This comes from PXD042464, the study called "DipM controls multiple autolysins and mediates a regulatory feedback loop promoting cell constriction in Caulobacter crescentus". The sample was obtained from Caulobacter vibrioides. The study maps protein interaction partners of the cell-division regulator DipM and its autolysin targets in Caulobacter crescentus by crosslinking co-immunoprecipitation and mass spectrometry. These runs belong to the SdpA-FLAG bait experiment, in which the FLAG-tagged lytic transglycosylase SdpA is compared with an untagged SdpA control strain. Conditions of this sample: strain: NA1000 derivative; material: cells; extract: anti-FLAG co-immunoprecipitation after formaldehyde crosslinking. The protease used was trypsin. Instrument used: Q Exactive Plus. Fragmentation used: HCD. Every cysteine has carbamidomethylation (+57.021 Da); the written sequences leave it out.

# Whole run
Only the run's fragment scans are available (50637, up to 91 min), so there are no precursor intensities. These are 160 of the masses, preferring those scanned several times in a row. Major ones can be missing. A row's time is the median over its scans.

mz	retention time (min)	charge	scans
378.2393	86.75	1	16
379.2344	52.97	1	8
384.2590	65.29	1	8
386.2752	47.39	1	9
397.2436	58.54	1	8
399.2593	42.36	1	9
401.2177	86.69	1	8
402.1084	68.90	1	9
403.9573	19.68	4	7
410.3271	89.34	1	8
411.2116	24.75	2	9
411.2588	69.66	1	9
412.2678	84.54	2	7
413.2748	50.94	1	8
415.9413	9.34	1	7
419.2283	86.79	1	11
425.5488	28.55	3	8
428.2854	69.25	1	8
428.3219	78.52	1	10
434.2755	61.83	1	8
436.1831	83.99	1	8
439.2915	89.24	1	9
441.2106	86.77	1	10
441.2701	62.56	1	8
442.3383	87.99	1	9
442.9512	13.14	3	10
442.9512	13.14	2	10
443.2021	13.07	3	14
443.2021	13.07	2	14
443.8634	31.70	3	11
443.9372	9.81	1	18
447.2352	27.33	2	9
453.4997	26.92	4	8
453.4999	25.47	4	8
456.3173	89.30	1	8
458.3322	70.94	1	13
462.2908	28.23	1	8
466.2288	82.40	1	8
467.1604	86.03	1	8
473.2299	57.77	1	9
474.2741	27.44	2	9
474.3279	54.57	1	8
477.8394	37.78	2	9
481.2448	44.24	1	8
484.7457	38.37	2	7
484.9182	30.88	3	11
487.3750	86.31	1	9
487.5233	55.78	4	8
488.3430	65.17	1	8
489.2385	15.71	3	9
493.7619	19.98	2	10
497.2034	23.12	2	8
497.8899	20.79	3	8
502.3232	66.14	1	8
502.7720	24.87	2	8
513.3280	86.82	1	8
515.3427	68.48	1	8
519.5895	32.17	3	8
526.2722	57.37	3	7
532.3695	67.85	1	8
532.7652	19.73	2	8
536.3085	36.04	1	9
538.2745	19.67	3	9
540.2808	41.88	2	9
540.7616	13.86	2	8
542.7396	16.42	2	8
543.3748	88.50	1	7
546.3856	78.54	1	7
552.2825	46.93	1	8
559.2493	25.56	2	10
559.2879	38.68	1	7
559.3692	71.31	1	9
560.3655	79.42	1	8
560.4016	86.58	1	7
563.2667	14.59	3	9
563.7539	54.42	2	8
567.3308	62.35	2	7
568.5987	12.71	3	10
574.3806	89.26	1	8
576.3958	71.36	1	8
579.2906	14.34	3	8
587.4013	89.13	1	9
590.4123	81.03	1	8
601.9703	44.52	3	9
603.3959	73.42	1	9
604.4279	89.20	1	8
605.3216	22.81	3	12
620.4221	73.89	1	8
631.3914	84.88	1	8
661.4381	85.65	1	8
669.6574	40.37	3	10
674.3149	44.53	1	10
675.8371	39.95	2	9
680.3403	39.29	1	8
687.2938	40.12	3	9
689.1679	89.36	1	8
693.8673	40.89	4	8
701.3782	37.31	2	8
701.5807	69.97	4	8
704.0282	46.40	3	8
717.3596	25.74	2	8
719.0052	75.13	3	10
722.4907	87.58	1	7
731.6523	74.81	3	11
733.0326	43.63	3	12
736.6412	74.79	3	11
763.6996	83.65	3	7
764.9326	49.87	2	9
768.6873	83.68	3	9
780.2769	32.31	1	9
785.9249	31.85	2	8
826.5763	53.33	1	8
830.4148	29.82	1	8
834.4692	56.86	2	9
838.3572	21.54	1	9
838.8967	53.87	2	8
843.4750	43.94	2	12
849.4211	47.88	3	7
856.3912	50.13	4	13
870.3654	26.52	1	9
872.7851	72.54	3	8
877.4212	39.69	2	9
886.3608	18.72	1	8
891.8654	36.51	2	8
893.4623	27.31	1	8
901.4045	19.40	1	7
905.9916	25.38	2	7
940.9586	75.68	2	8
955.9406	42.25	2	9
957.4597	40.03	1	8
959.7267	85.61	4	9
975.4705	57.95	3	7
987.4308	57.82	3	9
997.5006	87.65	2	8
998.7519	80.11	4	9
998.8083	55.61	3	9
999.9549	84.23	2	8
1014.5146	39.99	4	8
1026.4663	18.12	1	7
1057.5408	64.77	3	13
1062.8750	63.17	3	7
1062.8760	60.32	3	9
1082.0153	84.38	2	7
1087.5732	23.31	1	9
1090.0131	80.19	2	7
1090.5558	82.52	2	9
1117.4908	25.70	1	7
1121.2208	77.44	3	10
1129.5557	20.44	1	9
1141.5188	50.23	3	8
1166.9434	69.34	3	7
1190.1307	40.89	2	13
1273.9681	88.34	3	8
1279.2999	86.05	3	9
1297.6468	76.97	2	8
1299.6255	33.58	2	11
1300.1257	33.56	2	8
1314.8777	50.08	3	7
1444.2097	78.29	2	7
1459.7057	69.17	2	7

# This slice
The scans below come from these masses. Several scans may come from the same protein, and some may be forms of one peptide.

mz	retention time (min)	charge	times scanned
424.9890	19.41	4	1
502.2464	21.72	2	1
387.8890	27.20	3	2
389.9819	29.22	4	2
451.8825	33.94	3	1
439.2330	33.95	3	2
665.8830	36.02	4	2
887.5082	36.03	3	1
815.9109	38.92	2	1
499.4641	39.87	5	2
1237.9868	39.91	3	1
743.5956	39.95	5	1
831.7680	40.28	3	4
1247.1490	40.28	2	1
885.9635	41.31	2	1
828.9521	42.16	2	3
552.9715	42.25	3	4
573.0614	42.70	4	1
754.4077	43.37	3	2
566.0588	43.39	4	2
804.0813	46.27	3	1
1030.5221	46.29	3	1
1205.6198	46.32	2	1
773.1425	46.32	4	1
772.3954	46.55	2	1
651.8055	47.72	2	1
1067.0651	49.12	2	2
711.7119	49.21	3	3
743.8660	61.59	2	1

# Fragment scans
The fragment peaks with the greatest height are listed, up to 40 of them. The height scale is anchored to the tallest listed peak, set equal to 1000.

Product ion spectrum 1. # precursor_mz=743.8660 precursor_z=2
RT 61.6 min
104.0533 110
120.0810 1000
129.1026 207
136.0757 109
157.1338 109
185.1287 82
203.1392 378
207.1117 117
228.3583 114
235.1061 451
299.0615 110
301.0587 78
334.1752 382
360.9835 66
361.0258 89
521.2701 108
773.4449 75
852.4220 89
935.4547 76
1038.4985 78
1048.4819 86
Likeliest peptide: AYVVQTGDTMFAIA, probability 80%
From: Cell division protein DipM (dipM, A0A0H3C9Q9), if the peptide is right
Marked peaks:
  203.1392 y2
  235.1061 b2
  334.1752 b3
  935.4547 b9
  185.1287 y2-H2O
  1048.4819 b10-H2O
  207.1117 a2
  104.0533 imm(M)
  120.0810 imm(F)
  136.0757 imm(Y)

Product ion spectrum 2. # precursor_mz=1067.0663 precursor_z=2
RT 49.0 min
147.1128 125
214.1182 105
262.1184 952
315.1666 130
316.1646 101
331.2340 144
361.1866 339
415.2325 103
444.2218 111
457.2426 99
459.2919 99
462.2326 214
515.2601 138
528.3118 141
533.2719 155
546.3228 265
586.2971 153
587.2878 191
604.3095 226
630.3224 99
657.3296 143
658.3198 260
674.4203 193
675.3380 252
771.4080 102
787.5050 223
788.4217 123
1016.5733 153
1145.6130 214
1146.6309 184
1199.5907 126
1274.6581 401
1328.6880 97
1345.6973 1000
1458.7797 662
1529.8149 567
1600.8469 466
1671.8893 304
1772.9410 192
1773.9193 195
Likeliest peptide: FNVTAAALAEENDLKSGAAIK, probability 99%
From: Cell division protein DipM (dipM, A0A0H3C9Q9)
Marked peaks:
  147.1128 y1
  331.2340 y3
  459.2919 y5
  546.3228 y6
  674.4203 y7
  787.5050 y8
  1016.5733 y10
  1145.6130 y11
  1274.6581 y12
  1345.6973 y13
  1458.7797 y14
  1529.8149 y15
  1600.8469 y16
  1671.8893 y17
  1772.9410 y18
  262.1184 b2
  361.1866 b3
  462.2326 b4
  533.2719 b5
  604.3095 b6
  528.3118 y6-H2O
  444.2218 b4-H2O
  515.2601 b5-H2O
  586.2971 b6-H2O
  587.2878 b6-NH3
  657.3296 b7-H2O
  658.3198 b7-NH3
  771.4080 b8-NH3
  214.1182 NV internal
  315.1666 NVT internal

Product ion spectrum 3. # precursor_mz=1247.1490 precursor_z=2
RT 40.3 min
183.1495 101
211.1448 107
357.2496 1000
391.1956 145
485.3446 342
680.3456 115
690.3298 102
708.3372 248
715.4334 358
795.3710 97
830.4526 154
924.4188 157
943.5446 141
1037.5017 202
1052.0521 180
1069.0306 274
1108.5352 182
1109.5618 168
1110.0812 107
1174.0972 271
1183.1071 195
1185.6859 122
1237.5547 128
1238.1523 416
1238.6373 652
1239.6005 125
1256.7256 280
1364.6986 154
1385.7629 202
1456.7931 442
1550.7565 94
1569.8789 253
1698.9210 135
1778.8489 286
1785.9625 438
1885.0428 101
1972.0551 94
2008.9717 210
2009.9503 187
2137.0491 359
Likeliest peptide: KFDMSVSELAEANKLDTEKPLK, probability 99%
From: Cell division protein DipM (dipM, A0A0H3C9Q9)
Marked peaks:
  357.2496 y3
  485.3446 y4
  715.4334 y6
  830.4526 y7
  943.5446 y8
  1185.6859 y10
  1256.7256 y11
  1385.7629 y12
  1456.7931 y13
  1569.8789 y14
  1698.9210 y15
  1785.9625 y16
  1885.0428 y17
  1972.0551 y18
  1052.0521 y19++
  1109.5618 y20++
  1183.1071 y21++
  391.1956 b3
  708.3372 b6
  795.3710 b7
  924.4188 b8
  1037.5017 b9
  1108.5352 b10
  1237.5547 b11
  1550.7565 b14
  1778.8489 b16
  2008.9717 b18
  2137.0491 b19
  1069.0306 b19++
  1174.0972 b21++
  690.3298 b6-H2O
  680.3456 a6
  1238.1523 precursor-H2O++
  1238.6373 precursor-NH3++
  183.1495 PL-CO internal
  211.1448 PL internal

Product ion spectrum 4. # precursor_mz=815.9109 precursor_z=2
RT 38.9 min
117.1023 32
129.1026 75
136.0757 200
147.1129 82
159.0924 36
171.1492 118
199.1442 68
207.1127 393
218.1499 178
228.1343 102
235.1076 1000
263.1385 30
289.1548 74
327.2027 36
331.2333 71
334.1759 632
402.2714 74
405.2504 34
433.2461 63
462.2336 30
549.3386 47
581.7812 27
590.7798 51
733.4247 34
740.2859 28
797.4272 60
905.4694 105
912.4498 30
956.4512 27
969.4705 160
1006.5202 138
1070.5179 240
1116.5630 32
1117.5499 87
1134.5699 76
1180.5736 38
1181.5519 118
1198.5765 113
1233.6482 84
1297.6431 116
Likeliest peptide: AYVVQTGDTM[Oxidation]FAIAK, probability 99%
From: Cell division protein DipM (dipM, A0A0H3C9Q9)
Marked peaks:
  147.1129 y1
  218.1499 y2
  331.2333 y3
  402.2714 y4
  549.3386 y5
  797.4272 y7
  912.4498 y8
  969.4705 y9
  1070.5179 y10
  1198.5765 y11
  1297.6431 y12
  235.1076 b2
  334.1759 b3
  433.2461 b4
  129.1026 y1-H2O
  733.4247 y7-CH4SO
  905.4694 y9-CH4SO
  1006.5202 y10-CH4SO
  1180.5736 y11-H2O
  1181.5519 y11-NH3
  1233.6482 y12-CH4SO
  207.1127 a2
  405.2504 a4
  171.1492 VV-CO internal
  199.1442 VV internal
  228.1343 VQ internal
  263.1385 YV internal
  327.2027 VVQ internal
  136.0757 imm(Y)

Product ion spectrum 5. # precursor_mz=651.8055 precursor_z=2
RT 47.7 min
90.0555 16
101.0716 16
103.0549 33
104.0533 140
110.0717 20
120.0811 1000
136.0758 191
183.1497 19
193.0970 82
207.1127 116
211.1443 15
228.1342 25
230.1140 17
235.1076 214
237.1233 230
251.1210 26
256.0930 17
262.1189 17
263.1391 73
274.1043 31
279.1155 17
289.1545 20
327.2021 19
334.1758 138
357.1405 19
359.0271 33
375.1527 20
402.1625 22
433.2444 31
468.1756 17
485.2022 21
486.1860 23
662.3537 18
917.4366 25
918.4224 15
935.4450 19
Relative to scan 4, this peptide measures about 328.21 Da lighter. The peaks in common include scan 4's b2, b3 and b4.
Likeliest peptide: AYVVQTGDTMFA, probability 99%
From: Cell division protein DipM (dipM, A0A0H3C9Q9)
Marked peaks:
  90.0555 y1
  237.1233 y2
  235.1076 b2
  334.1758 b3
  433.2444 b4
  662.3537 b6
  935.4450 b9
  917.4366 b9-H2O
  918.4224 b9-NH3
  207.1127 a2
  228.1342 VQ internal
  230.1140 QT internal
  251.1210 MF-CO internal
  256.0930 TGD-H2O internal
  263.1391 YV internal
  274.1043 TGD internal
  279.1155 MF internal
  327.2021 VVQ internal
  375.1527 TGDT internal
  402.1625 QTGD internal
  101.0716 imm(Q)
  104.0533 imm(M)
  120.0811 imm(F)
  136.0758 imm(Y)

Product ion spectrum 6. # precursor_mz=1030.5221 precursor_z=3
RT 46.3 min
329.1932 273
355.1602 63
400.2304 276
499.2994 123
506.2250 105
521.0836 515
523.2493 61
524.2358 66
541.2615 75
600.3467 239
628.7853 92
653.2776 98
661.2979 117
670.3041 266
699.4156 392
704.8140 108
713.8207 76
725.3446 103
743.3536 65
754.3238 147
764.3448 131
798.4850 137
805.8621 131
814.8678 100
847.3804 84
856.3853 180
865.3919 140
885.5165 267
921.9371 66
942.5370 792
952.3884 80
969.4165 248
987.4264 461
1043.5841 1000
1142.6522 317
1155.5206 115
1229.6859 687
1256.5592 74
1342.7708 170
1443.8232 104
Likeliest peptide: QPVSEETSEPATTSTTTLSVTGSVVTVAGPR, probability 99%
From: Cell division protein DipM (dipM, A0A0H3C9Q9)
Marked peaks:
  329.1932 y3
  400.2304 y4
  499.2994 y5
  600.3467 y6
  699.4156 y7
  798.4850 y8
  885.5165 y9
  942.5370 y10
  1043.5841 y11
  1142.6522 y12
  1229.6859 y13
  1342.7708 y14
  1443.8232 y15
  541.2615 b5
  670.3041 b6
  987.4264 b9
  1155.5206 b11
  1256.5592 b12
  523.2493 b5-H2O
  524.2358 b5-NH3
  653.2776 b6-NH3
  754.3238 b7-NH3
  969.4165 b9-H2O

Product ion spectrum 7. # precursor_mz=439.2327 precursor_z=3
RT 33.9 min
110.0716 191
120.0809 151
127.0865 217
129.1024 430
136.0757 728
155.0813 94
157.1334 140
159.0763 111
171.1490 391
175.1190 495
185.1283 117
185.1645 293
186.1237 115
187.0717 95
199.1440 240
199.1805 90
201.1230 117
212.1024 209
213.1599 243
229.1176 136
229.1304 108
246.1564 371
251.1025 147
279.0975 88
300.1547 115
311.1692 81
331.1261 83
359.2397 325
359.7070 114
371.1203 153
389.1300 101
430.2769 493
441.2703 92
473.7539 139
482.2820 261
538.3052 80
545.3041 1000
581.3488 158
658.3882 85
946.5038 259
Likeliest peptide: VVESGDALDAIAR, probability 99%
From: Cell division protein DipM (dipM, A0A0H3C9Q9)
Marked peaks:
  175.1190 y1
  246.1564 y2
  359.2397 y3
  430.2769 y4
  545.3041 y5
  658.3882 y6
  199.1440 b2
  229.1304 y2-NH3
  171.1490 a2
  300.1547 DAL internal
  331.1261 SGDA internal
  389.1300 ESGD internal

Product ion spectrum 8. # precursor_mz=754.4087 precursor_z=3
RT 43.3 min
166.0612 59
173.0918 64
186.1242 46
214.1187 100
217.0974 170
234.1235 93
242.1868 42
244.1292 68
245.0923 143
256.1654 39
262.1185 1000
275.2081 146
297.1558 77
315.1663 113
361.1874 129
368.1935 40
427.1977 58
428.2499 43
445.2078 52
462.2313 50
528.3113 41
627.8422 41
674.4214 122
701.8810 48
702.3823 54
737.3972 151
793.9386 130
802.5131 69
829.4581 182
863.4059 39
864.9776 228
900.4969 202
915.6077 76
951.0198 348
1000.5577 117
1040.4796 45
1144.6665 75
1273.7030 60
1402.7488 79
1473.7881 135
Relative to scan 2, the neutral mass is about 128.09 Da heavier. Shared peaks include that scan's b2, b3 and b4. Moved by the same mass: that scan's y6 to 674.4214 (y7 here), y7 to 802.5131 (y8 here), y8 to 915.6077 (y9 here), y10 to 1144.6665 (y11 here), y11 to 1273.7030 (y12 here).
Likeliest peptide: FNVTAAALAEENDLKSGAAIKK, probability 99%
From: Cell division protein DipM (dipM, A0A0H3C9Q9)
Marked peaks:
  275.2081 y2
  674.4214 y7
  802.5131 y8
  915.6077 y9
  1144.6665 y11
  1273.7030 y12
  1402.7488 y13
  701.8810 y13++
  1473.7881 y14
  737.3972 y14++
  793.9386 y15++
  829.4581 y16++
  864.9776 y17++
  900.4969 y18++
  951.0198 y19++
  1000.5577 y20++
  262.1185 b2
  361.1874 b3
  462.2313 b4
  245.0923 b2-NH3
  445.2078 b4-NH3
  234.1235 a2
  173.0918 TA internal
  186.1242 NV-CO internal
  214.1187 NV internal
  242.1868 LK internal
  244.1292 TAA internal
  256.1654 AAL internal
  297.1558 NVT-H2O internal
  315.1663 NVT internal
  702.3823 y13++ isotope

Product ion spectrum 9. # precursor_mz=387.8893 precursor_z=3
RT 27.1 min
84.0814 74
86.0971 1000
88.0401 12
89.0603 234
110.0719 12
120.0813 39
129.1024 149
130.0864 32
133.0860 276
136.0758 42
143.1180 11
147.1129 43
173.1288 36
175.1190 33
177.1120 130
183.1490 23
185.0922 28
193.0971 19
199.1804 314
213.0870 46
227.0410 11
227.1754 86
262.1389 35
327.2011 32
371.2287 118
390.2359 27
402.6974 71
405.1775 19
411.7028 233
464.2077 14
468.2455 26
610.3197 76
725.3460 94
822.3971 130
Likeliest peptide: LLLPDGYKDK, probability 99%
From: Cell division protein DipM (dipM, A0A0H3C9Q9)
Marked peaks:
  147.1129 y1
  262.1389 y2
  390.2359 y3
  610.3197 y5
  725.3460 y6
  822.3971 y7
  411.7028 y7++
  468.2455 y8++
  227.1754 b2
  129.1024 y1-H2O
  130.0864 y1-NH3
  402.6974 y7-H2O++
  199.1804 a2
  185.0922 PD-CO internal
  213.0870 PD internal
  84.0814 imm(K-NH3)
  86.0971 imm(L/I)
  88.0401 imm(D)
  136.0758 imm(Y)

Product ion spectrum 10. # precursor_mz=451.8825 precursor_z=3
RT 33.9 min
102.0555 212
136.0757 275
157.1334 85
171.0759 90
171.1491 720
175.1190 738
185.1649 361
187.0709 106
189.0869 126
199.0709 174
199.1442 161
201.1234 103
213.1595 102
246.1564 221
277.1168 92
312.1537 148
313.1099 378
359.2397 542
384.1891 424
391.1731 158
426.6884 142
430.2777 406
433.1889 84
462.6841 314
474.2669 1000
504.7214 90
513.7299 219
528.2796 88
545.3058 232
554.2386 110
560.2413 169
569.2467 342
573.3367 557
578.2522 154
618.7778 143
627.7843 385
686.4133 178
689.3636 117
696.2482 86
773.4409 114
Relative to scan 7, this peptide measures about 37.95 Da heavier. Recurring here: that scan's b2, y1, y2, y3, y4 and y5.
Likeliest peptide: VVESGDALDAIAR plus a calcium ion in place of two protons (+37.947 Da), site not determined, probability 90%
From: Cell division protein DipM (dipM, A0A0H3C9Q9)
Marked peaks:
  175.1190 y1
  246.1564 y2
  359.2397 y3
  430.2777 y4
  545.3058 y5
  513.7299 y10++
  578.2522 y11++
  627.7843 y12++
  199.1442 b2
  696.2482 b7
  528.2796 y5-NH3
  433.1889 y8-NH3++
  504.7214 y10-H2O++
  569.2467 y11-H2O++
  618.7778 y12-H2O++
  171.1491 a2
  187.0709 DA internal
  102.0555 imm(E)

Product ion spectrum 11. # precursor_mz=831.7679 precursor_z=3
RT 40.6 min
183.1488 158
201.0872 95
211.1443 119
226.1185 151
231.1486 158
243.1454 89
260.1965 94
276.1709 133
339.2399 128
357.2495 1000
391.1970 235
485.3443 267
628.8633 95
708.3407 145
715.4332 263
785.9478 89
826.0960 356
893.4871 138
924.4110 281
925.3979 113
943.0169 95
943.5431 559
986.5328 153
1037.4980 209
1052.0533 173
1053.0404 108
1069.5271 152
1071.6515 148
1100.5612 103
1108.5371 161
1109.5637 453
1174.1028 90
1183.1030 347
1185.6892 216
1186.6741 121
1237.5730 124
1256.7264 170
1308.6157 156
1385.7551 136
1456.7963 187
Same neutral mass as scan 3, at another charge and at about the same time. Recurring here: that scan's y8, y10, y11, y12, y13, y19++, y20++ and y21++.
Likeliest peptide: KFDMSVSELAEANKLDTEKPLK, probability 99%
From: Cell division protein DipM (dipM, A0A0H3C9Q9)
Marked peaks:
  260.1965 y2
  357.2495 y3
  485.3443 y4
  715.4332 y6
  943.5431 y8
  1071.6515 y9
  1185.6892 y10
  1256.7264 y11
  628.8633 y11++
  1385.7551 y12
  1456.7963 y13
  893.4871 y16++
  943.0169 y17++
  986.5328 y18++
  1052.0533 y19++
  1109.5637 y20++
  1183.1030 y21++
  276.1709 b2
  391.1970 b3
  708.3407 b6
  924.4110 b8
  1037.4980 b9
  1108.5371 b10
  1237.5730 b11
  1308.6157 b12
  1174.1028 b21++
  339.2399 y3-H2O
  1100.5612 y20-H2O++
  826.0960 precursor-NH3+++
  183.1488 PL-CO internal
  201.0872 AE internal
  211.1443 PL internal
  243.1454 NK internal

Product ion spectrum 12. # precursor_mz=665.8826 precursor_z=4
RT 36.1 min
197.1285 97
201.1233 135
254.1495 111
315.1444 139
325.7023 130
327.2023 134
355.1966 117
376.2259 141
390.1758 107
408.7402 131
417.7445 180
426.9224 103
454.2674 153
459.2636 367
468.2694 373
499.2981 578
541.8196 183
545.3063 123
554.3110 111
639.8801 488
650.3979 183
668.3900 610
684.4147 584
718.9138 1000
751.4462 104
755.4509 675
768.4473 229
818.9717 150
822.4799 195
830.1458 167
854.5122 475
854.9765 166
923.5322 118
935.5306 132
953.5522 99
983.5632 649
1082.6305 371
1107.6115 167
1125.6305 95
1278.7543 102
Likeliest peptide: ATPPRTVVTTTVTGPVVEVAGKPQVR, probability 99%
From: Cell division protein DipM (dipM, A0A0H3C9Q9)
Marked peaks:
  499.2981 y4
  684.4147 y6
  755.4509 y7
  854.5122 y8
  983.5632 y9
  1082.6305 y10
  541.8196 y10++
  1278.7543 y12
  639.8801 y12++
  426.9224 y12+++
  668.3900 y13++
  718.9138 y14++
  768.4473 y15++
  818.9717 y16++
  830.1458 y24+++
  822.4799 b8
  923.5322 b9
  1125.6305 b11
  1107.6115 b11-H2O
  554.3110 b11-H2O++
  197.1285 PV internal
  201.1233 TV internal
  254.1495 GPV internal
  355.1966 VTGP internal
  650.3979 PPRTVV internal

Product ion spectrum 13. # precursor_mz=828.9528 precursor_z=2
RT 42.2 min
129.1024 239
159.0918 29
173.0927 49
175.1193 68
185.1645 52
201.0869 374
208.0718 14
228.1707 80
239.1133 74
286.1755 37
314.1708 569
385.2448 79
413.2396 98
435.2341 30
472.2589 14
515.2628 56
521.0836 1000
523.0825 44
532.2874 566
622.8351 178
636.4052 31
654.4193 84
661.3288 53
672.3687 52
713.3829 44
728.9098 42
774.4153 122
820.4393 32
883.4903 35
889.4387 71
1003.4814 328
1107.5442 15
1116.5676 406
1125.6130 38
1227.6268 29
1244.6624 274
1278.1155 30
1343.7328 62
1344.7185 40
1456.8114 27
Likeliest peptide: AELVKLNDLEPPYR, probability 99%
From: Cell division protein DipM (dipM, A0A0H3C9Q9)
Marked peaks:
  175.1193 y1
  435.2341 y3
  532.2874 y4
  661.3288 y5
  774.4153 y6
  889.4387 y7
  1003.4814 y8
  1116.5676 y9
  1244.6624 y10
  622.8351 y10++
  1343.7328 y11
  672.3687 y11++
  1456.8114 y12
  728.9098 y12++
  201.0869 b2
  314.1708 b3
  413.2396 b4
  654.4193 b6
  883.4903 b8
  1125.6130 b10
  515.2628 y4-NH3
  1227.6268 y10-NH3
  636.4052 b6-H2O
  173.0927 a2
  286.1755 a3
  385.2448 a4
  820.4393 precursor-NH3++
  228.1707 VK internal

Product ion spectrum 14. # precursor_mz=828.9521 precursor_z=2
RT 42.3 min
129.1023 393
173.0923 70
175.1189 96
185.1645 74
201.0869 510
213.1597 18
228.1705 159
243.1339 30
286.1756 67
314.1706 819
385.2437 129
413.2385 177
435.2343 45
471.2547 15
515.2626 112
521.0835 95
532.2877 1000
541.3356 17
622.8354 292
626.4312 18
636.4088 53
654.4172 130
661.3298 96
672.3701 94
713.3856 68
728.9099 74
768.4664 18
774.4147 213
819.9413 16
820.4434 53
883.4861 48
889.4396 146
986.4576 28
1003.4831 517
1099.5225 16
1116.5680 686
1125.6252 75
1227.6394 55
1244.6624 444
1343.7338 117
The same precursor as scan 13 and at about the same time. The peaks in common include scan 13's y7, y8, y9, y10, y10++, y11, y11++ and y12++.
Likeliest peptide: AELVKLNDLEPPYR, probability 99%
From: Cell division protein DipM (dipM, A0A0H3C9Q9)
Marked peaks:
  175.1189 y1
  435.2343 y3
  532.2877 y4
  661.3298 y5
  774.4147 y6
  889.4396 y7
  1003.4831 y8
  1116.5680 y9
  1244.6624 y10
  622.8354 y10++
  1343.7338 y11
  672.3701 y11++
  728.9099 y12++
  201.0869 b2
  314.1706 b3
  413.2385 b4
  541.3356 b5
  654.4172 b6
  768.4664 b7
  883.4861 b8
  515.2626 y4-NH3
  986.4576 y8-NH3
  1227.6394 y10-NH3
  636.4088 b6-H2O
  173.0923 a2
  286.1756 a3
  385.2437 a4
  819.9413 precursor-H2O++
  820.4434 precursor-NH3++
  185.1645 LV-CO internal
  213.1597 LV internal
  228.1705 VK internal
  243.1339 EL internal
  471.2547 KLND internal

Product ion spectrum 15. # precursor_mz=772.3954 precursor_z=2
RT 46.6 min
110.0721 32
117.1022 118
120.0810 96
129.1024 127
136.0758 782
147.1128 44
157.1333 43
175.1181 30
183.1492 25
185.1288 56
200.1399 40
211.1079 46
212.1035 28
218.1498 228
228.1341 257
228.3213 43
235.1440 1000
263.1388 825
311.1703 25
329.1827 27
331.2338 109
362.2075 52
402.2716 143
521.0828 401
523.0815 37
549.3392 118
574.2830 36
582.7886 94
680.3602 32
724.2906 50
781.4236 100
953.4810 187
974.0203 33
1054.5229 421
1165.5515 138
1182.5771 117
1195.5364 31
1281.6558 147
Relative to scan 4, this peptide measures about 87.03 Da lighter. The peaks in common include scan 4's y1, y2, y3, y4 and y5.
Likeliest peptide: YVVQTGDTMFAIAK, probability 99%
From: Cell division protein DipM (dipM, A0A0H3C9Q9)
Marked peaks:
  147.1128 y1
  218.1498 y2
  331.2338 y3
  402.2716 y4
  549.3392 y5
  781.4236 y7
  953.4810 y9
  1054.5229 y10
  1182.5771 y11
  1281.6558 y12
  263.1388 b2
  362.2075 b3
  129.1024 y1-H2O
  200.1399 y2-H2O
  1165.5515 y11-NH3
  582.7886 y11-H2O++
  574.2830 b5-NH3
  1195.5364 b11-H2O
  235.1440 a2
  157.1333 AI-CO internal
  185.1288 AI internal
  228.1341 VQ internal
  311.1703 VQT-H2O internal
  329.1827 VQT internal
  120.0810 imm(F)
  136.0758 imm(Y)

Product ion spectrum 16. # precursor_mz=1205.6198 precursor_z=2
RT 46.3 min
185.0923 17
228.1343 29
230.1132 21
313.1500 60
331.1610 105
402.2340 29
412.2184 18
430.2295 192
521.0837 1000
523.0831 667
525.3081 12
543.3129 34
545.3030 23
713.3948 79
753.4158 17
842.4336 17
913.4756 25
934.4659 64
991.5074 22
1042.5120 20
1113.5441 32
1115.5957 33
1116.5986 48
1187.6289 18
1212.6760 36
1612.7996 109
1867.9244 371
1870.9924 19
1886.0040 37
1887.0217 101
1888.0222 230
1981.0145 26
Likeliest peptide: TTQVIPGTPATMVAEAEPAPATTR, probability 90%
From: Cell division protein DipM (dipM, A0A0H3C9Q9)
Marked peaks:
  545.3030 y5
  713.3948 y7
  842.4336 y8
  913.4756 y9
  1042.5120 y10
  1113.5441 y11
  1612.7996 y16
  1867.9244 y19
  934.4659 y19++
  1981.0145 y20
  331.1610 b3
  430.2295 b4
  543.3129 b5
  185.0923 b2-H2O
  313.1500 b3-H2O
  412.2184 b4-H2O
  525.3081 b5-H2O
  402.2340 a4

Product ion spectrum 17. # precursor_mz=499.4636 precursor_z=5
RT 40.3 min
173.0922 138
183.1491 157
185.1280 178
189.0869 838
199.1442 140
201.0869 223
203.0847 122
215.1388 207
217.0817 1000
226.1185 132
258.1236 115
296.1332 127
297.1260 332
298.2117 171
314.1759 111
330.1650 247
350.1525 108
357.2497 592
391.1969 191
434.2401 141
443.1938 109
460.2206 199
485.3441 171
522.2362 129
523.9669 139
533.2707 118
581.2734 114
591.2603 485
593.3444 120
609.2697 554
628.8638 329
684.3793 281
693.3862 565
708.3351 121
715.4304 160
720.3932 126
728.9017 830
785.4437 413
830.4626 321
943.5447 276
The same neutral mass as scan 11, in a different charge state and at about the same time. Shared peaks include that scan's b3, b6, y3, y4, y6, y8 and y11++.
Likeliest peptide: KFDMSVSELAEANKLDTEKPLK, probability 99%
From: Cell division protein DipM (dipM, A0A0H3C9Q9)
Marked peaks:
  357.2497 y3
  485.3441 y4
  715.4304 y6
  830.4626 y7
  943.5447 y8
  593.3444 y10++
  628.8638 y11++
  693.3862 y12++
  728.9017 y13++
  785.4437 y14++
  523.9669 y14+++
  391.1969 b3
  522.2362 b4
  609.2697 b5
  708.3351 b6
  684.3793 y12-H2O++
  720.3932 y13-NH3++
  591.2603 b5-H2O
  296.1332 b5-H2O++
  581.2734 a5
  173.0922 AE-CO internal
  185.1280 LA internal
  189.0869 SE-CO internal
  201.0869 AE internal
  217.0817 SE internal
  330.1650 SEL internal

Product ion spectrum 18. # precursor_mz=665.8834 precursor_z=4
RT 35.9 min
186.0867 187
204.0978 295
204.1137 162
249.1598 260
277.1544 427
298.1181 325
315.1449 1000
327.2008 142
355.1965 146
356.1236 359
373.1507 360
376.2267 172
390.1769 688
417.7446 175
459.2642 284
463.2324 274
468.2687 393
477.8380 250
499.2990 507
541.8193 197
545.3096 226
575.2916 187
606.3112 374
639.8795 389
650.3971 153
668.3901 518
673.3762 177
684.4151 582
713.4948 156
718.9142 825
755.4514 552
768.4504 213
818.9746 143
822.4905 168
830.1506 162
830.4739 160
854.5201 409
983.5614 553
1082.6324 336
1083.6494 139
The same precursor as scan 12 and at about the same time. Recurring here: scan 12's y10, y10++, y12++, y13++, y14++, y15++, y16++ and y24+++.
Likeliest peptide: ATPPRTVVTTTVTGPVVEVAGKPQVR, probability 99%
From: Cell division protein DipM (dipM, A0A0H3C9Q9)
Marked peaks:
  499.2990 y4
  684.4151 y6
  755.4514 y7
  854.5201 y8
  983.5614 y9
  1082.6324 y10
  541.8193 y10++
  639.8795 y12++
  668.3901 y13++
  718.9142 y14++
  768.4504 y15++
  818.9746 y16++
  830.1506 y24+++
  822.4905 b8
  830.4739 b17-H2O++
  355.1965 VTGP internal
  650.3971 PPRTVV internal

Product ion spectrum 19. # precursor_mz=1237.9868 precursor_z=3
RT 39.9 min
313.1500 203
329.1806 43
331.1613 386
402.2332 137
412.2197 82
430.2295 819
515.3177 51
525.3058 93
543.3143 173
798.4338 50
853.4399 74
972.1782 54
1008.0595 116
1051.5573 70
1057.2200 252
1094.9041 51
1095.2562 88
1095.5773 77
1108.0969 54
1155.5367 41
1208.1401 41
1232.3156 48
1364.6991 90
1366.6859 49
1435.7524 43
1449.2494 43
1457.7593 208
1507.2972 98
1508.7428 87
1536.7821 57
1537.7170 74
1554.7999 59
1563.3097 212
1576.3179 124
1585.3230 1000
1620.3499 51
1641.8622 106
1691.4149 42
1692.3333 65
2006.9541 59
Against scan 16, the neutral mass is about 1301.71 Da heavier. Recurring here: scan 16's b3, b4 and b5. Shifted by that mass, divided by the ion's charge: that scan's y19++ to 1585.3230 (y32++ here).
Likeliest peptide: TTQVIPGTPATMVAEAEPAPATTRPATPAATPSRPVR, probability 60%
From: Cell division protein DipM (dipM, A0A0H3C9Q9), if the peptide is right
Marked peaks:
  1008.0595 y20++
  1108.0969 y22++
  1208.1401 y24++
  1457.7593 y29++
  1536.7821 y31++
  1585.3230 y32++
  1641.8622 y33++
  1691.4149 y34++
  331.1613 b3
  430.2295 b4
  543.3143 b5
  798.4338 b8
  1364.6991 y27-H2O++
  1449.2494 y29-NH3++
  1576.3179 y32-H2O++
  313.1500 b3-H2O
  412.2197 b4-H2O
  525.3058 b5-H2O
  402.2332 a4
  515.3177 a5
  1232.3156 precursor-NH3+++
  329.1806 TQV internal

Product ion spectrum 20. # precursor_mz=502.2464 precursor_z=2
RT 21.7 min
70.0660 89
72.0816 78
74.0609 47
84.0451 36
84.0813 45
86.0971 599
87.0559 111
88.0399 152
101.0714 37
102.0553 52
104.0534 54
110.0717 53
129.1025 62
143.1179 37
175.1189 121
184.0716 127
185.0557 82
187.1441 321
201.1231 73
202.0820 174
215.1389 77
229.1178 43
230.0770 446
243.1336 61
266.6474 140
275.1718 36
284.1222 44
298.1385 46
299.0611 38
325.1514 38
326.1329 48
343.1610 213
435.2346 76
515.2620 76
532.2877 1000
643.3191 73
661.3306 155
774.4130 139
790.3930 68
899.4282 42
Relative to scan 14, this peptide measures about 653.41 Da lighter. Recurring here: scan 14's y1, y3, y4, y5 and y6. Shifted by that mass: scan 14's b8 to 230.0770 (b2 here).
Likeliest peptide: NDLEPPYR, probability 99%
From: Cell division protein DipM (dipM, A0A0H3C9Q9)
Marked peaks:
  175.1189 y1
  435.2346 y3
  532.2877 y4
  266.6474 y4++
  661.3306 y5
  774.4130 y6
  230.0770 b2
  343.1610 b3
  515.2620 y4-NH3
  643.3191 y5-H2O
  325.1514 b3-H2O
  326.1329 b3-NH3
  87.0559 a1
  202.0820 a2
  201.1231 DL-CO internal
  215.1389 LE-CO internal
  229.1178 DL internal
  243.1336 LE internal
  70.0660 imm(P)
  84.0451 imm(E-H2O)
  86.0971 imm(L/I)
  88.0399 imm(D)
  102.0553 imm(E)

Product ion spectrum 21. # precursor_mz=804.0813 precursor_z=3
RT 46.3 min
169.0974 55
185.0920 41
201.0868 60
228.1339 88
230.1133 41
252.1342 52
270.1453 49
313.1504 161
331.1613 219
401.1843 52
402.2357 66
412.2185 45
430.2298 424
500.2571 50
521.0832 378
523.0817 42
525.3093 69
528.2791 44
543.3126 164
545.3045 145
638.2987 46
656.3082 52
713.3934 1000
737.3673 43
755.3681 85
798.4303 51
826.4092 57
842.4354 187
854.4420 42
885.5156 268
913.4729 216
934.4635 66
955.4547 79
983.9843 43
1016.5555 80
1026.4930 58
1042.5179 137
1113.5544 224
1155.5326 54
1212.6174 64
The same neutral mass as scan 16, at another charge and at about the same time. Shared peaks include that scan's b5, y5, y7, y8, y9, y10, y11 and y19++.
Likeliest peptide: TTQVIPGTPATMVAEAEPAPATTR, probability 90%
From: Cell division protein DipM (dipM, A0A0H3C9Q9)
Marked peaks:
  545.3045 y5
  713.3934 y7
  842.4354 y8
  913.4729 y9
  1042.5179 y10
  1113.5544 y11
  1212.6174 y12
  934.4635 y19++
  331.1613 b3
  430.2298 b4
  543.3126 b5
  798.4303 b8
  528.2791 y5-NH3
  185.0920 b2-H2O
  313.1504 b3-H2O
  412.2185 b4-H2O
  402.2357 a4
  169.0974 PA internal
  201.0868 AE internal
  228.1339 QV internal
  230.1133 TQ internal
  252.1342 TPA-H2O internal
  270.1453 TPA internal
  401.1843 PATM internal
  500.2571 PATMV internal

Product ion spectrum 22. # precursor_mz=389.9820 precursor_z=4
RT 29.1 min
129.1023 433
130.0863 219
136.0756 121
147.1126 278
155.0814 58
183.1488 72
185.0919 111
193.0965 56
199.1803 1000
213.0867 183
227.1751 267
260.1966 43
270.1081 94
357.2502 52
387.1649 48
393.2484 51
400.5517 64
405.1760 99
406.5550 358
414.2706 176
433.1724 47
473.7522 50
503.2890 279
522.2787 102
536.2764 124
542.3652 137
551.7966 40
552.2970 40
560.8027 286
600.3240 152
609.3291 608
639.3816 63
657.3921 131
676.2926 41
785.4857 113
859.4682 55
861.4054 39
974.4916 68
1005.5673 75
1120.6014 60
Relative to scan 9, this peptide measures about 395.25 Da heavier. Shared peaks include that scan's b2 and y1. Moved by the same mass, divided by the ion's charge: that scan's y2 to 657.3921 (y6 here), y3 to 785.4857 (y7 here), y5 to 1005.5673 (y9 here), y6 to 1120.6014 (y10 here), y7++ to 609.3291 (y11++ here).
Likeliest peptide: LLLPDGYKDKGPIK, probability 99%
From: Cell division protein DipM (dipM, A0A0H3C9Q9)
Marked peaks:
  147.1126 y1
  260.1966 y2
  357.2502 y3
  414.2706 y4
  542.3652 y5
  657.3921 y6
  785.4857 y7
  393.2484 y7++
  1005.5673 y9
  503.2890 y9++
  1120.6014 y10
  560.8027 y10++
  609.3291 y11++
  406.5550 y11+++
  227.1751 b2
  129.1023 y1-H2O
  130.0863 y1-NH3
  639.3816 y6-H2O
  551.7966 y10-H2O++
  600.3240 y11-H2O++
  199.1803 a2
  155.0814 GP internal
  185.0919 PD-CO internal
  213.0867 PD internal
  270.1081 PDG internal
  433.1724 PDGY internal
  676.2926 PDGYKD internal
  136.0756 imm(Y)
  552.2970 y10-H2O++ isotope

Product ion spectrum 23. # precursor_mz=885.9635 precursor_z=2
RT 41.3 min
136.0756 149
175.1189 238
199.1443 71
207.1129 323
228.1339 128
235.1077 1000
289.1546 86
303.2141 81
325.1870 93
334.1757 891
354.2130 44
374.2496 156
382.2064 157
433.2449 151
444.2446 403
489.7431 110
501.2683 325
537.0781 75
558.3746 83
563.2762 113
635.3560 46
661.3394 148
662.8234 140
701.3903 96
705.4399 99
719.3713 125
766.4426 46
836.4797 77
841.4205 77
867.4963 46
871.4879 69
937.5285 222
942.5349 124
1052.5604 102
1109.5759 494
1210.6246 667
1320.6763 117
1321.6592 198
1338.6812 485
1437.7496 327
Relative to scan 5, the neutral mass is about 468.32 Da heavier. Shared peaks include that scan's b2, b3 and b4. Moved by the same mass: scan 5's y1 to 558.3746 (y5 here), y2 to 705.4399 (y6 here).
Likeliest peptide: AYVVQTGDTMFAIAKR, probability 99%
From: Cell division protein DipM (dipM, A0A0H3C9Q9)
Marked peaks:
  175.1189 y1
  303.2141 y2
  374.2496 y3
  558.3746 y5
  705.4399 y6
  836.4797 y7
  937.5285 y8
  1052.5604 y9
  1109.5759 y10
  1210.6246 y11
  1338.6812 y12
  1437.7496 y13
  235.1077 b2
  334.1757 b3
  433.2449 b4
  719.3713 b7
  1320.6763 y12-H2O
  1321.6592 y12-NH3
  207.1129 a2
  199.1443 VV internal
  228.1339 VQ internal
  136.0756 imm(Y)

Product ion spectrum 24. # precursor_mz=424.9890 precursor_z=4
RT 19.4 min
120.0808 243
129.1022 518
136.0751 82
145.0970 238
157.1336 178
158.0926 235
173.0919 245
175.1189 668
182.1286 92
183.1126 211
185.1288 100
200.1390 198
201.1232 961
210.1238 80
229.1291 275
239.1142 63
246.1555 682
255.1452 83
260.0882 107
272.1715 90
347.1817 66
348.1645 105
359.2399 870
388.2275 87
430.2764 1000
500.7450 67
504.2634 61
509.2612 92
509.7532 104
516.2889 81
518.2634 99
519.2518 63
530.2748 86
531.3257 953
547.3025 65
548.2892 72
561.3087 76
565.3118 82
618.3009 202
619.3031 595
Likeliest peptide: QVHTVKSGDTLTAIAR, probability 90%
From: Cell division protein DipM (dipM, A0A0H3C9Q9)
Marked peaks:
  175.1189 y1
  246.1555 y2
  359.2399 y3
  430.2764 y4
  531.3257 y5
  565.3118 b5
  158.0926 y1-NH3
  229.1291 y2-NH3
  210.1238 b2-H2O
  347.1817 b3-H2O
  348.1645 b3-NH3
  547.3025 b5-H2O
  548.2892 b5-NH3
  518.2634 b10-H2O++
  200.1390 a2
  145.0970 TA-CO internal
  157.1336 AI-CO internal
  173.0919 TA internal
  183.1126 TV-H2O internal
  185.1288 AI internal
  201.1232 TV internal
  239.1142 HT internal
  260.0882 SGD internal

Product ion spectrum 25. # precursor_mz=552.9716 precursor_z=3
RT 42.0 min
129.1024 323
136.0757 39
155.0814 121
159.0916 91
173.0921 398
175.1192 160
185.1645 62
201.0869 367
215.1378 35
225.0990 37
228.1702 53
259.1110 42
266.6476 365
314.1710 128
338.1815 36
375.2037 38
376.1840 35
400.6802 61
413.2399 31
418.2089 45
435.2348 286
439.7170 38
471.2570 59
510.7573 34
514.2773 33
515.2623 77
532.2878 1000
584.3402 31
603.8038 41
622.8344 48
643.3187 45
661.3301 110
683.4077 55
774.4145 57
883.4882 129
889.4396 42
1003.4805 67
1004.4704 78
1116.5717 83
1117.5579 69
The same neutral mass as scan 13, at another charge and at about the same time. Recurring here: scan 13's y3, y4, y5, y6, y7, y8, y9 and y10++.
Likeliest peptide: AELVKLNDLEPPYR, probability 99%
From: Cell division protein DipM (dipM, A0A0H3C9Q9)
Marked peaks:
  175.1192 y1
  338.1815 y2
  435.2348 y3
  532.2878 y4
  266.6476 y4++
  661.3301 y5
  774.4145 y6
  889.4396 y7
  1003.4805 y8
  1116.5717 y9
  622.8344 y10++
  201.0869 b2
  314.1710 b3
  413.2399 b4
  883.4882 b8
  418.2089 y3-NH3
  514.2773 y4-H2O
  515.2623 y4-NH3
  643.3187 y5-H2O
  173.0921 a2
  228.1702 VK internal
  471.2570 KLND internal
  136.0757 imm(Y)

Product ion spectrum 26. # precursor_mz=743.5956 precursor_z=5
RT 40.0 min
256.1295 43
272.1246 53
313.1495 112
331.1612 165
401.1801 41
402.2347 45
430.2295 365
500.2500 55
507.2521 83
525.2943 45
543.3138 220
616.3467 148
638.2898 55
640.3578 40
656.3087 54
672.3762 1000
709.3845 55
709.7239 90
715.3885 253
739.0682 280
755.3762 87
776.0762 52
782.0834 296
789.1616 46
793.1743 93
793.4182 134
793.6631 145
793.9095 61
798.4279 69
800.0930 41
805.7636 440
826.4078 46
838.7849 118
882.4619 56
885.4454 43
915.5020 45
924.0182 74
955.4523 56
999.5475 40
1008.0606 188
Likeliest peptide: TTQVIPGTPATMVAEAEPAPATTRPATPAATPSRPVR at M+2, probability 90%
From: Cell division protein DipM (dipM, A0A0H3C9Q9)
Marked peaks:
  924.0182 y18++
  616.3467 y18+++
  1008.0606 y20++
  672.3762 y20+++
  715.3885 y21+++
  739.0682 y22+++
  782.0834 y23+++
  805.7636 y24+++
  838.7849 y25+++
  882.4619 y26+++
  331.1612 b3
  430.2295 b4
  543.3138 b5
  798.4279 b8
  915.5020 y18-NH3++
  999.5475 y20-NH3++
  313.1495 b3-H2O
  402.2347 a4
  256.1295 PGT internal
  272.1246 AEA internal
  500.2500 PATMV internal

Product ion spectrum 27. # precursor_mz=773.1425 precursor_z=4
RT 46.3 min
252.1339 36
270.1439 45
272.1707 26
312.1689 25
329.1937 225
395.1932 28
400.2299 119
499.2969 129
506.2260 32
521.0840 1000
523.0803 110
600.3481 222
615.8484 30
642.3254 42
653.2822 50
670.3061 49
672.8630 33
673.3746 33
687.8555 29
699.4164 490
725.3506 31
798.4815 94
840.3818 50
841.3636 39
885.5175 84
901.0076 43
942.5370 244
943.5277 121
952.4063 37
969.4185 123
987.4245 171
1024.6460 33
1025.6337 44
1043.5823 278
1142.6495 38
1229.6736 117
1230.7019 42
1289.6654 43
The same neutral mass as scan 6, at another charge and at about the same time. The peaks in common include that scan's y6, y7, y8, y9, y10, y11, y12 and y13.
Likeliest peptide: QPVSEETSEPATTSTTTLSVTGSVVTVAGPR, probability 90%
From: Cell division protein DipM (dipM, A0A0H3C9Q9)
Marked peaks:
  272.1707 y2
  329.1937 y3
  400.2299 y4
  499.2969 y5
  600.3481 y6
  699.4164 y7
  798.4815 y8
  885.5175 y9
  942.5370 y10
  1043.5823 y11
  1142.6495 y12
  1229.6736 y13
  670.3061 b6
  987.4245 b9
  312.1689 y3-NH3
  395.1932 b4-NH3
  653.2822 b6-NH3
  840.3818 b8-H2O
  841.3636 b8-NH3
  969.4185 b9-H2O
  252.1339 PAT-H2O internal
  270.1439 PAT internal

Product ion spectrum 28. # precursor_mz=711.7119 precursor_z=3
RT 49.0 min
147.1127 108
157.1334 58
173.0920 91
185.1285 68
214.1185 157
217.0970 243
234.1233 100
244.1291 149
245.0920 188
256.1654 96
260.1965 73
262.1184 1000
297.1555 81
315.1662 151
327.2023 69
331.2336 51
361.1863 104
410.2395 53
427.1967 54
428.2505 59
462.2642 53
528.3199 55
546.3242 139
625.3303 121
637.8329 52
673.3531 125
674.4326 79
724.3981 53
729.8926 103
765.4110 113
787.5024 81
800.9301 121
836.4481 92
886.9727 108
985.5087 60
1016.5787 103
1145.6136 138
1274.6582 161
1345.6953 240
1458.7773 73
The same neutral mass as scan 2, at another charge and at about the same time. Shared peaks include that scan's y3, y6, y8, y10, y11, y12, y13 and y14.
Likeliest peptide: FNVTAAALAEENDLKSGAAIK, probability 99%
From: Cell division protein DipM (dipM, A0A0H3C9Q9)
Marked peaks:
  147.1127 y1
  260.1965 y2
  331.2336 y3
  546.3242 y6
  787.5024 y8
  1016.5787 y10
  1145.6136 y11
  1274.6582 y12
  637.8329 y12++
  1345.6953 y13
  673.3531 y13++
  1458.7773 y14
  729.8926 y14++
  765.4110 y15++
  800.9301 y16++
  836.4481 y17++
  886.9727 y18++
  262.1184 b2
  361.1863 b3
  245.0920 b2-NH3
  234.1233 a2
  157.1334 AL-CO internal
  173.0920 TA internal
  185.1285 AL internal
  214.1185 NV internal
  244.1291 TAA internal
  256.1654 AAL internal
  297.1555 NVT-H2O internal
  315.1662 NVT internal
  327.2023 AAAL internal

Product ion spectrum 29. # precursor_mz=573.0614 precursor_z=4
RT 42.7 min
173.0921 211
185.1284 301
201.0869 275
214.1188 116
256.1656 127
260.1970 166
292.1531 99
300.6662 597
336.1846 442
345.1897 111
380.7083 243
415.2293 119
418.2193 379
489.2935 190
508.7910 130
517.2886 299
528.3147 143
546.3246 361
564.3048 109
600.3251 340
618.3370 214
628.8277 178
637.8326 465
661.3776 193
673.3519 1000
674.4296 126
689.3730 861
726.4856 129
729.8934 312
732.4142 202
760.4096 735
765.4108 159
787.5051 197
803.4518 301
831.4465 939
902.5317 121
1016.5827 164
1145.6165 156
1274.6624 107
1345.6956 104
Compared with scan 2, the neutral mass is about 156.10 Da heavier. The peaks in common include that scan's y6, y8, y10, y11, y12 and y13. Shifted by that mass: that scan's b2 to 418.2193 (b3 here), b3 to 517.2886 (b4 here), b4 to 618.3370 (b5 here), b5 to 689.3730 (b6 here), b6 to 760.4096 (b7 here).
Likeliest peptide: RFNVTAAALAEENDLKSGAAIK, probability 99%
From: Cell division protein DipM (dipM, A0A0H3C9Q9)
Marked peaks:
  260.1970 y2
  546.3246 y6
  787.5051 y8
  902.5317 y9
  1016.5827 y10
  508.7910 y10++
  1145.6165 y11
  1274.6624 y12
  637.8326 y12++
  1345.6956 y13
  673.3519 y13++
  729.8934 y14++
  765.4108 y15++
  418.2193 b3
  517.2886 b4
  618.3370 b5
  689.3730 b6
  345.1897 b6++
  760.4096 b7
  380.7083 b7++
  831.4465 b8
  528.3147 y6-H2O
  600.3251 b5-H2O
  300.6662 b5-H2O++
  336.1846 b6-H2O++
  489.2935 a4
  661.3776 a6
  732.4142 a7
  803.4518 a8
  173.0921 TA internal
  185.1284 AL internal
  201.0869 AE internal
  214.1188 NV internal
  256.1656 AAL internal

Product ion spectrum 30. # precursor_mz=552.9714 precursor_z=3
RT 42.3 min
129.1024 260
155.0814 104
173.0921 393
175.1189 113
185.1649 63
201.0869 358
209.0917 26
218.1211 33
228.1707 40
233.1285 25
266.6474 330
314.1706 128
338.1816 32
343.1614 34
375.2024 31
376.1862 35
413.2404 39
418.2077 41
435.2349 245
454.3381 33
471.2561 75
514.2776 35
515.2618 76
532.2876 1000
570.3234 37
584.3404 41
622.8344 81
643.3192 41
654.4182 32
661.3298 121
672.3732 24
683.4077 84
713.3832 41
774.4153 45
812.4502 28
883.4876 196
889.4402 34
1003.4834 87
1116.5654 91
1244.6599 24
The same precursor as scan 25 and at about the same time. Shared peaks include scan 25's y4, y4++, y5, y6, y7, y8, y9 and y10++.
Likeliest peptide: AELVKLNDLEPPYR, probability 99%
From: Cell division protein DipM (dipM, A0A0H3C9Q9)
Marked peaks:
  175.1189 y1
  338.1816 y2
  435.2349 y3
  218.1211 y3++
  532.2876 y4
  266.6474 y4++
  661.3298 y5
  774.4153 y6
  889.4402 y7
  1003.4834 y8
  1116.5654 y9
  1244.6599 y10
  622.8344 y10++
  672.3732 y11++
  201.0869 b2
  314.1706 b3
  413.2404 b4
  654.4182 b6
  883.4876 b8
  418.2077 y3-NH3
  514.2776 y4-H2O
  515.2618 y4-NH3
  643.3192 y5-H2O
  173.0921 a2
  228.1707 VK internal
  343.1614 LND internal
  454.3381 LVKL internal
  471.2561 KLND internal

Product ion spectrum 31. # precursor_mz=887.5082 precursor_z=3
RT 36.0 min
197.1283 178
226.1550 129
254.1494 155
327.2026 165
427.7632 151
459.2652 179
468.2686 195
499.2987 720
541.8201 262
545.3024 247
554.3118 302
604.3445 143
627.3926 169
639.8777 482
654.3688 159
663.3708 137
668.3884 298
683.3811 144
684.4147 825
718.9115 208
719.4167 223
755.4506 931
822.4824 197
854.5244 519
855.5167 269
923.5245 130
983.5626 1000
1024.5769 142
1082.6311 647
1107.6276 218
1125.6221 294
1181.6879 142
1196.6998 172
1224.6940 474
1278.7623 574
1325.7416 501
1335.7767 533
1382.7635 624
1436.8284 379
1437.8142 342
Same neutral mass as scan 12, in a different charge state and at about the same time. Recurring here: that scan's y8, y9, y10, y10++, y12, y12++, y13++ and y14++.
Likeliest peptide: ATPPRTVVTTTVTGPVVEVAGKPQVR, probability 99%
From: Cell division protein DipM (dipM, A0A0H3C9Q9)
Marked peaks:
  499.2987 y4
  627.3926 y5
  684.4147 y6
  755.4506 y7
  854.5244 y8
  427.7632 y8++
  983.5626 y9
  1082.6311 y10
  541.8201 y10++
  1181.6879 y11
  1278.7623 y12
  639.8777 y12++
  1335.7767 y13
  668.3884 y13++
  1436.8284 y14
  718.9115 y14++
  822.4824 b8
  923.5245 b9
  1024.5769 b10
  1125.6221 b11
  1224.6940 b12
  1325.7416 b13
  663.3708 b13++
  1382.7635 b14
  1107.6276 b11-H2O
  554.3118 b11-H2O++
  604.3445 b12-NH3++
  654.3688 b13-H2O++
  1196.6998 a12
  197.1283 PV internal
  226.1550 KP internal
  254.1494 GPV internal
  719.4167 y14++ isotope

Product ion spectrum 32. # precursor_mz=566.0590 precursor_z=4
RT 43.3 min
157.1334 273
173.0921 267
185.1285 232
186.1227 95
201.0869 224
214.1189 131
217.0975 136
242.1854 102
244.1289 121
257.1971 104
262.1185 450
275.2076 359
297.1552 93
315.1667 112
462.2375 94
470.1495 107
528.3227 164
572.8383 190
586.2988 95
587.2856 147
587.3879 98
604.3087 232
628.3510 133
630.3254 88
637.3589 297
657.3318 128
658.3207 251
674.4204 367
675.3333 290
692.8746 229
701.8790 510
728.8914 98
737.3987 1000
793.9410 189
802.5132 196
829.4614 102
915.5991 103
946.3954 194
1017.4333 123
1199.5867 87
The same neutral mass as scan 8, at another charge and at about the same time. Recurring here: that scan's y2, y7, y8, y9, y13++, y14++, y15++ and y16++.
Likeliest peptide: FNVTAAALAEENDLKSGAAIKK, probability 99%
From: Cell division protein DipM (dipM, A0A0H3C9Q9)
Marked peaks:
  275.2076 y2
  587.3879 y6
  674.4204 y7
  802.5132 y8
  915.5991 y9
  572.8383 y11++
  637.3589 y12++
  701.8790 y13++
  737.3987 y14++
  793.9410 y15++
  829.4614 y16++
  262.1185 b2
  462.2375 b4
  604.3087 b6
  257.1971 y2-H2O
  628.3510 y12-H2O++
  692.8746 y13-H2O++
  728.8914 y14-NH3++
  586.2988 b6-H2O
  587.2856 b6-NH3
  657.3318 b7-H2O
  658.3207 b7-NH3
  157.1334 AL-CO internal
  173.0921 TA internal
  185.1285 AL internal
  186.1227 NV-CO internal
  201.0869 AE internal
  214.1189 NV internal
  242.1854 LK internal
  244.1289 TAA internal
  297.1552 NVT-H2O internal
  315.1667 NVT internal

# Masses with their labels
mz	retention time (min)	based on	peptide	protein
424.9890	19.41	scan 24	QVHTVKSGDTLTAIAR	dipM
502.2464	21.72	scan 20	NDLEPPYR	dipM
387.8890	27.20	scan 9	LLLPDGYKDK	dipM
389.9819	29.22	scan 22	LLLPDGYKDKGPIK	dipM
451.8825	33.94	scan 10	VVESGDALDAIAR with a calcium ion in place of two protons (+37.947 Da) (unlocalised)	dipM
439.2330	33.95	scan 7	VVESGDALDAIAR	dipM
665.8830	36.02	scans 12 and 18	ATPPRTVVTTTVTGPVVEVAGKPQVR	dipM
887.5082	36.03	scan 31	ATPPRTVVTTTVTGPVVEVAGKPQVR	dipM
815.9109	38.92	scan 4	AYVVQTGDTM[Oxidation]FAIAK	dipM
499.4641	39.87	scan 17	KFDMSVSELAEANKLDTEKPLK	dipM
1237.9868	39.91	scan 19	TTQVIPGTPATMVAEAEPAPATTRPATPAATPSRPVR (uncertain)	dipM, if the peptide is right
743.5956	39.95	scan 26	TTQVIPGTPATMVAEAEPAPATTRPATPAATPSRPVR at M+2	dipM
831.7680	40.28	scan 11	KFDMSVSELAEANKLDTEKPLK	dipM
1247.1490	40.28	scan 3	KFDMSVSELAEANKLDTEKPLK	dipM
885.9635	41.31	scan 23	AYVVQTGDTMFAIAKR	dipM
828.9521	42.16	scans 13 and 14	AELVKLNDLEPPYR	dipM
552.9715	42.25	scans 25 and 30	AELVKLNDLEPPYR	dipM
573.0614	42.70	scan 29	RFNVTAAALAEENDLKSGAAIK	dipM
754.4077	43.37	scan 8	FNVTAAALAEENDLKSGAAIKK	dipM
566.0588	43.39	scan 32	FNVTAAALAEENDLKSGAAIKK	dipM
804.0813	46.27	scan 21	TTQVIPGTPATMVAEAEPAPATTR	dipM
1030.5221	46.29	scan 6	QPVSEETSEPATTSTTTLSVTGSVVTVAGPR	dipM
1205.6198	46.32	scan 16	TTQVIPGTPATMVAEAEPAPATTR	dipM
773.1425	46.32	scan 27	QPVSEETSEPATTSTTTLSVTGSVVTVAGPR	dipM
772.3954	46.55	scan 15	YVVQTGDTMFAIAK	dipM
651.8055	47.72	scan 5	AYVVQTGDTMFA	dipM
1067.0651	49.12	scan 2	FNVTAAALAEENDLKSGAAIK	dipM
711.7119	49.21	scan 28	FNVTAAALAEENDLKSGAAIK	dipM
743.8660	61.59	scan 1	AYVVQTGDTMFAIA (uncertain)	dipM, if the peptide is right

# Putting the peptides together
- Scans 2, 3, 4, 5, 6, 7, 8, 9, 10, 11, 12, 13, 14, 15, 16, 17, 18, 20, 21, 22, 23, 24, 25, 26, 27, 28, 29, 30, 31 and 32: 18 peptides of Cell division protein DipM (dipM, A0A0H3C9Q9). These scans cover residues 98-136, 143-156, 172-209 and 213-332 of its 609 residues. Scans 1 and 19 may belong here too.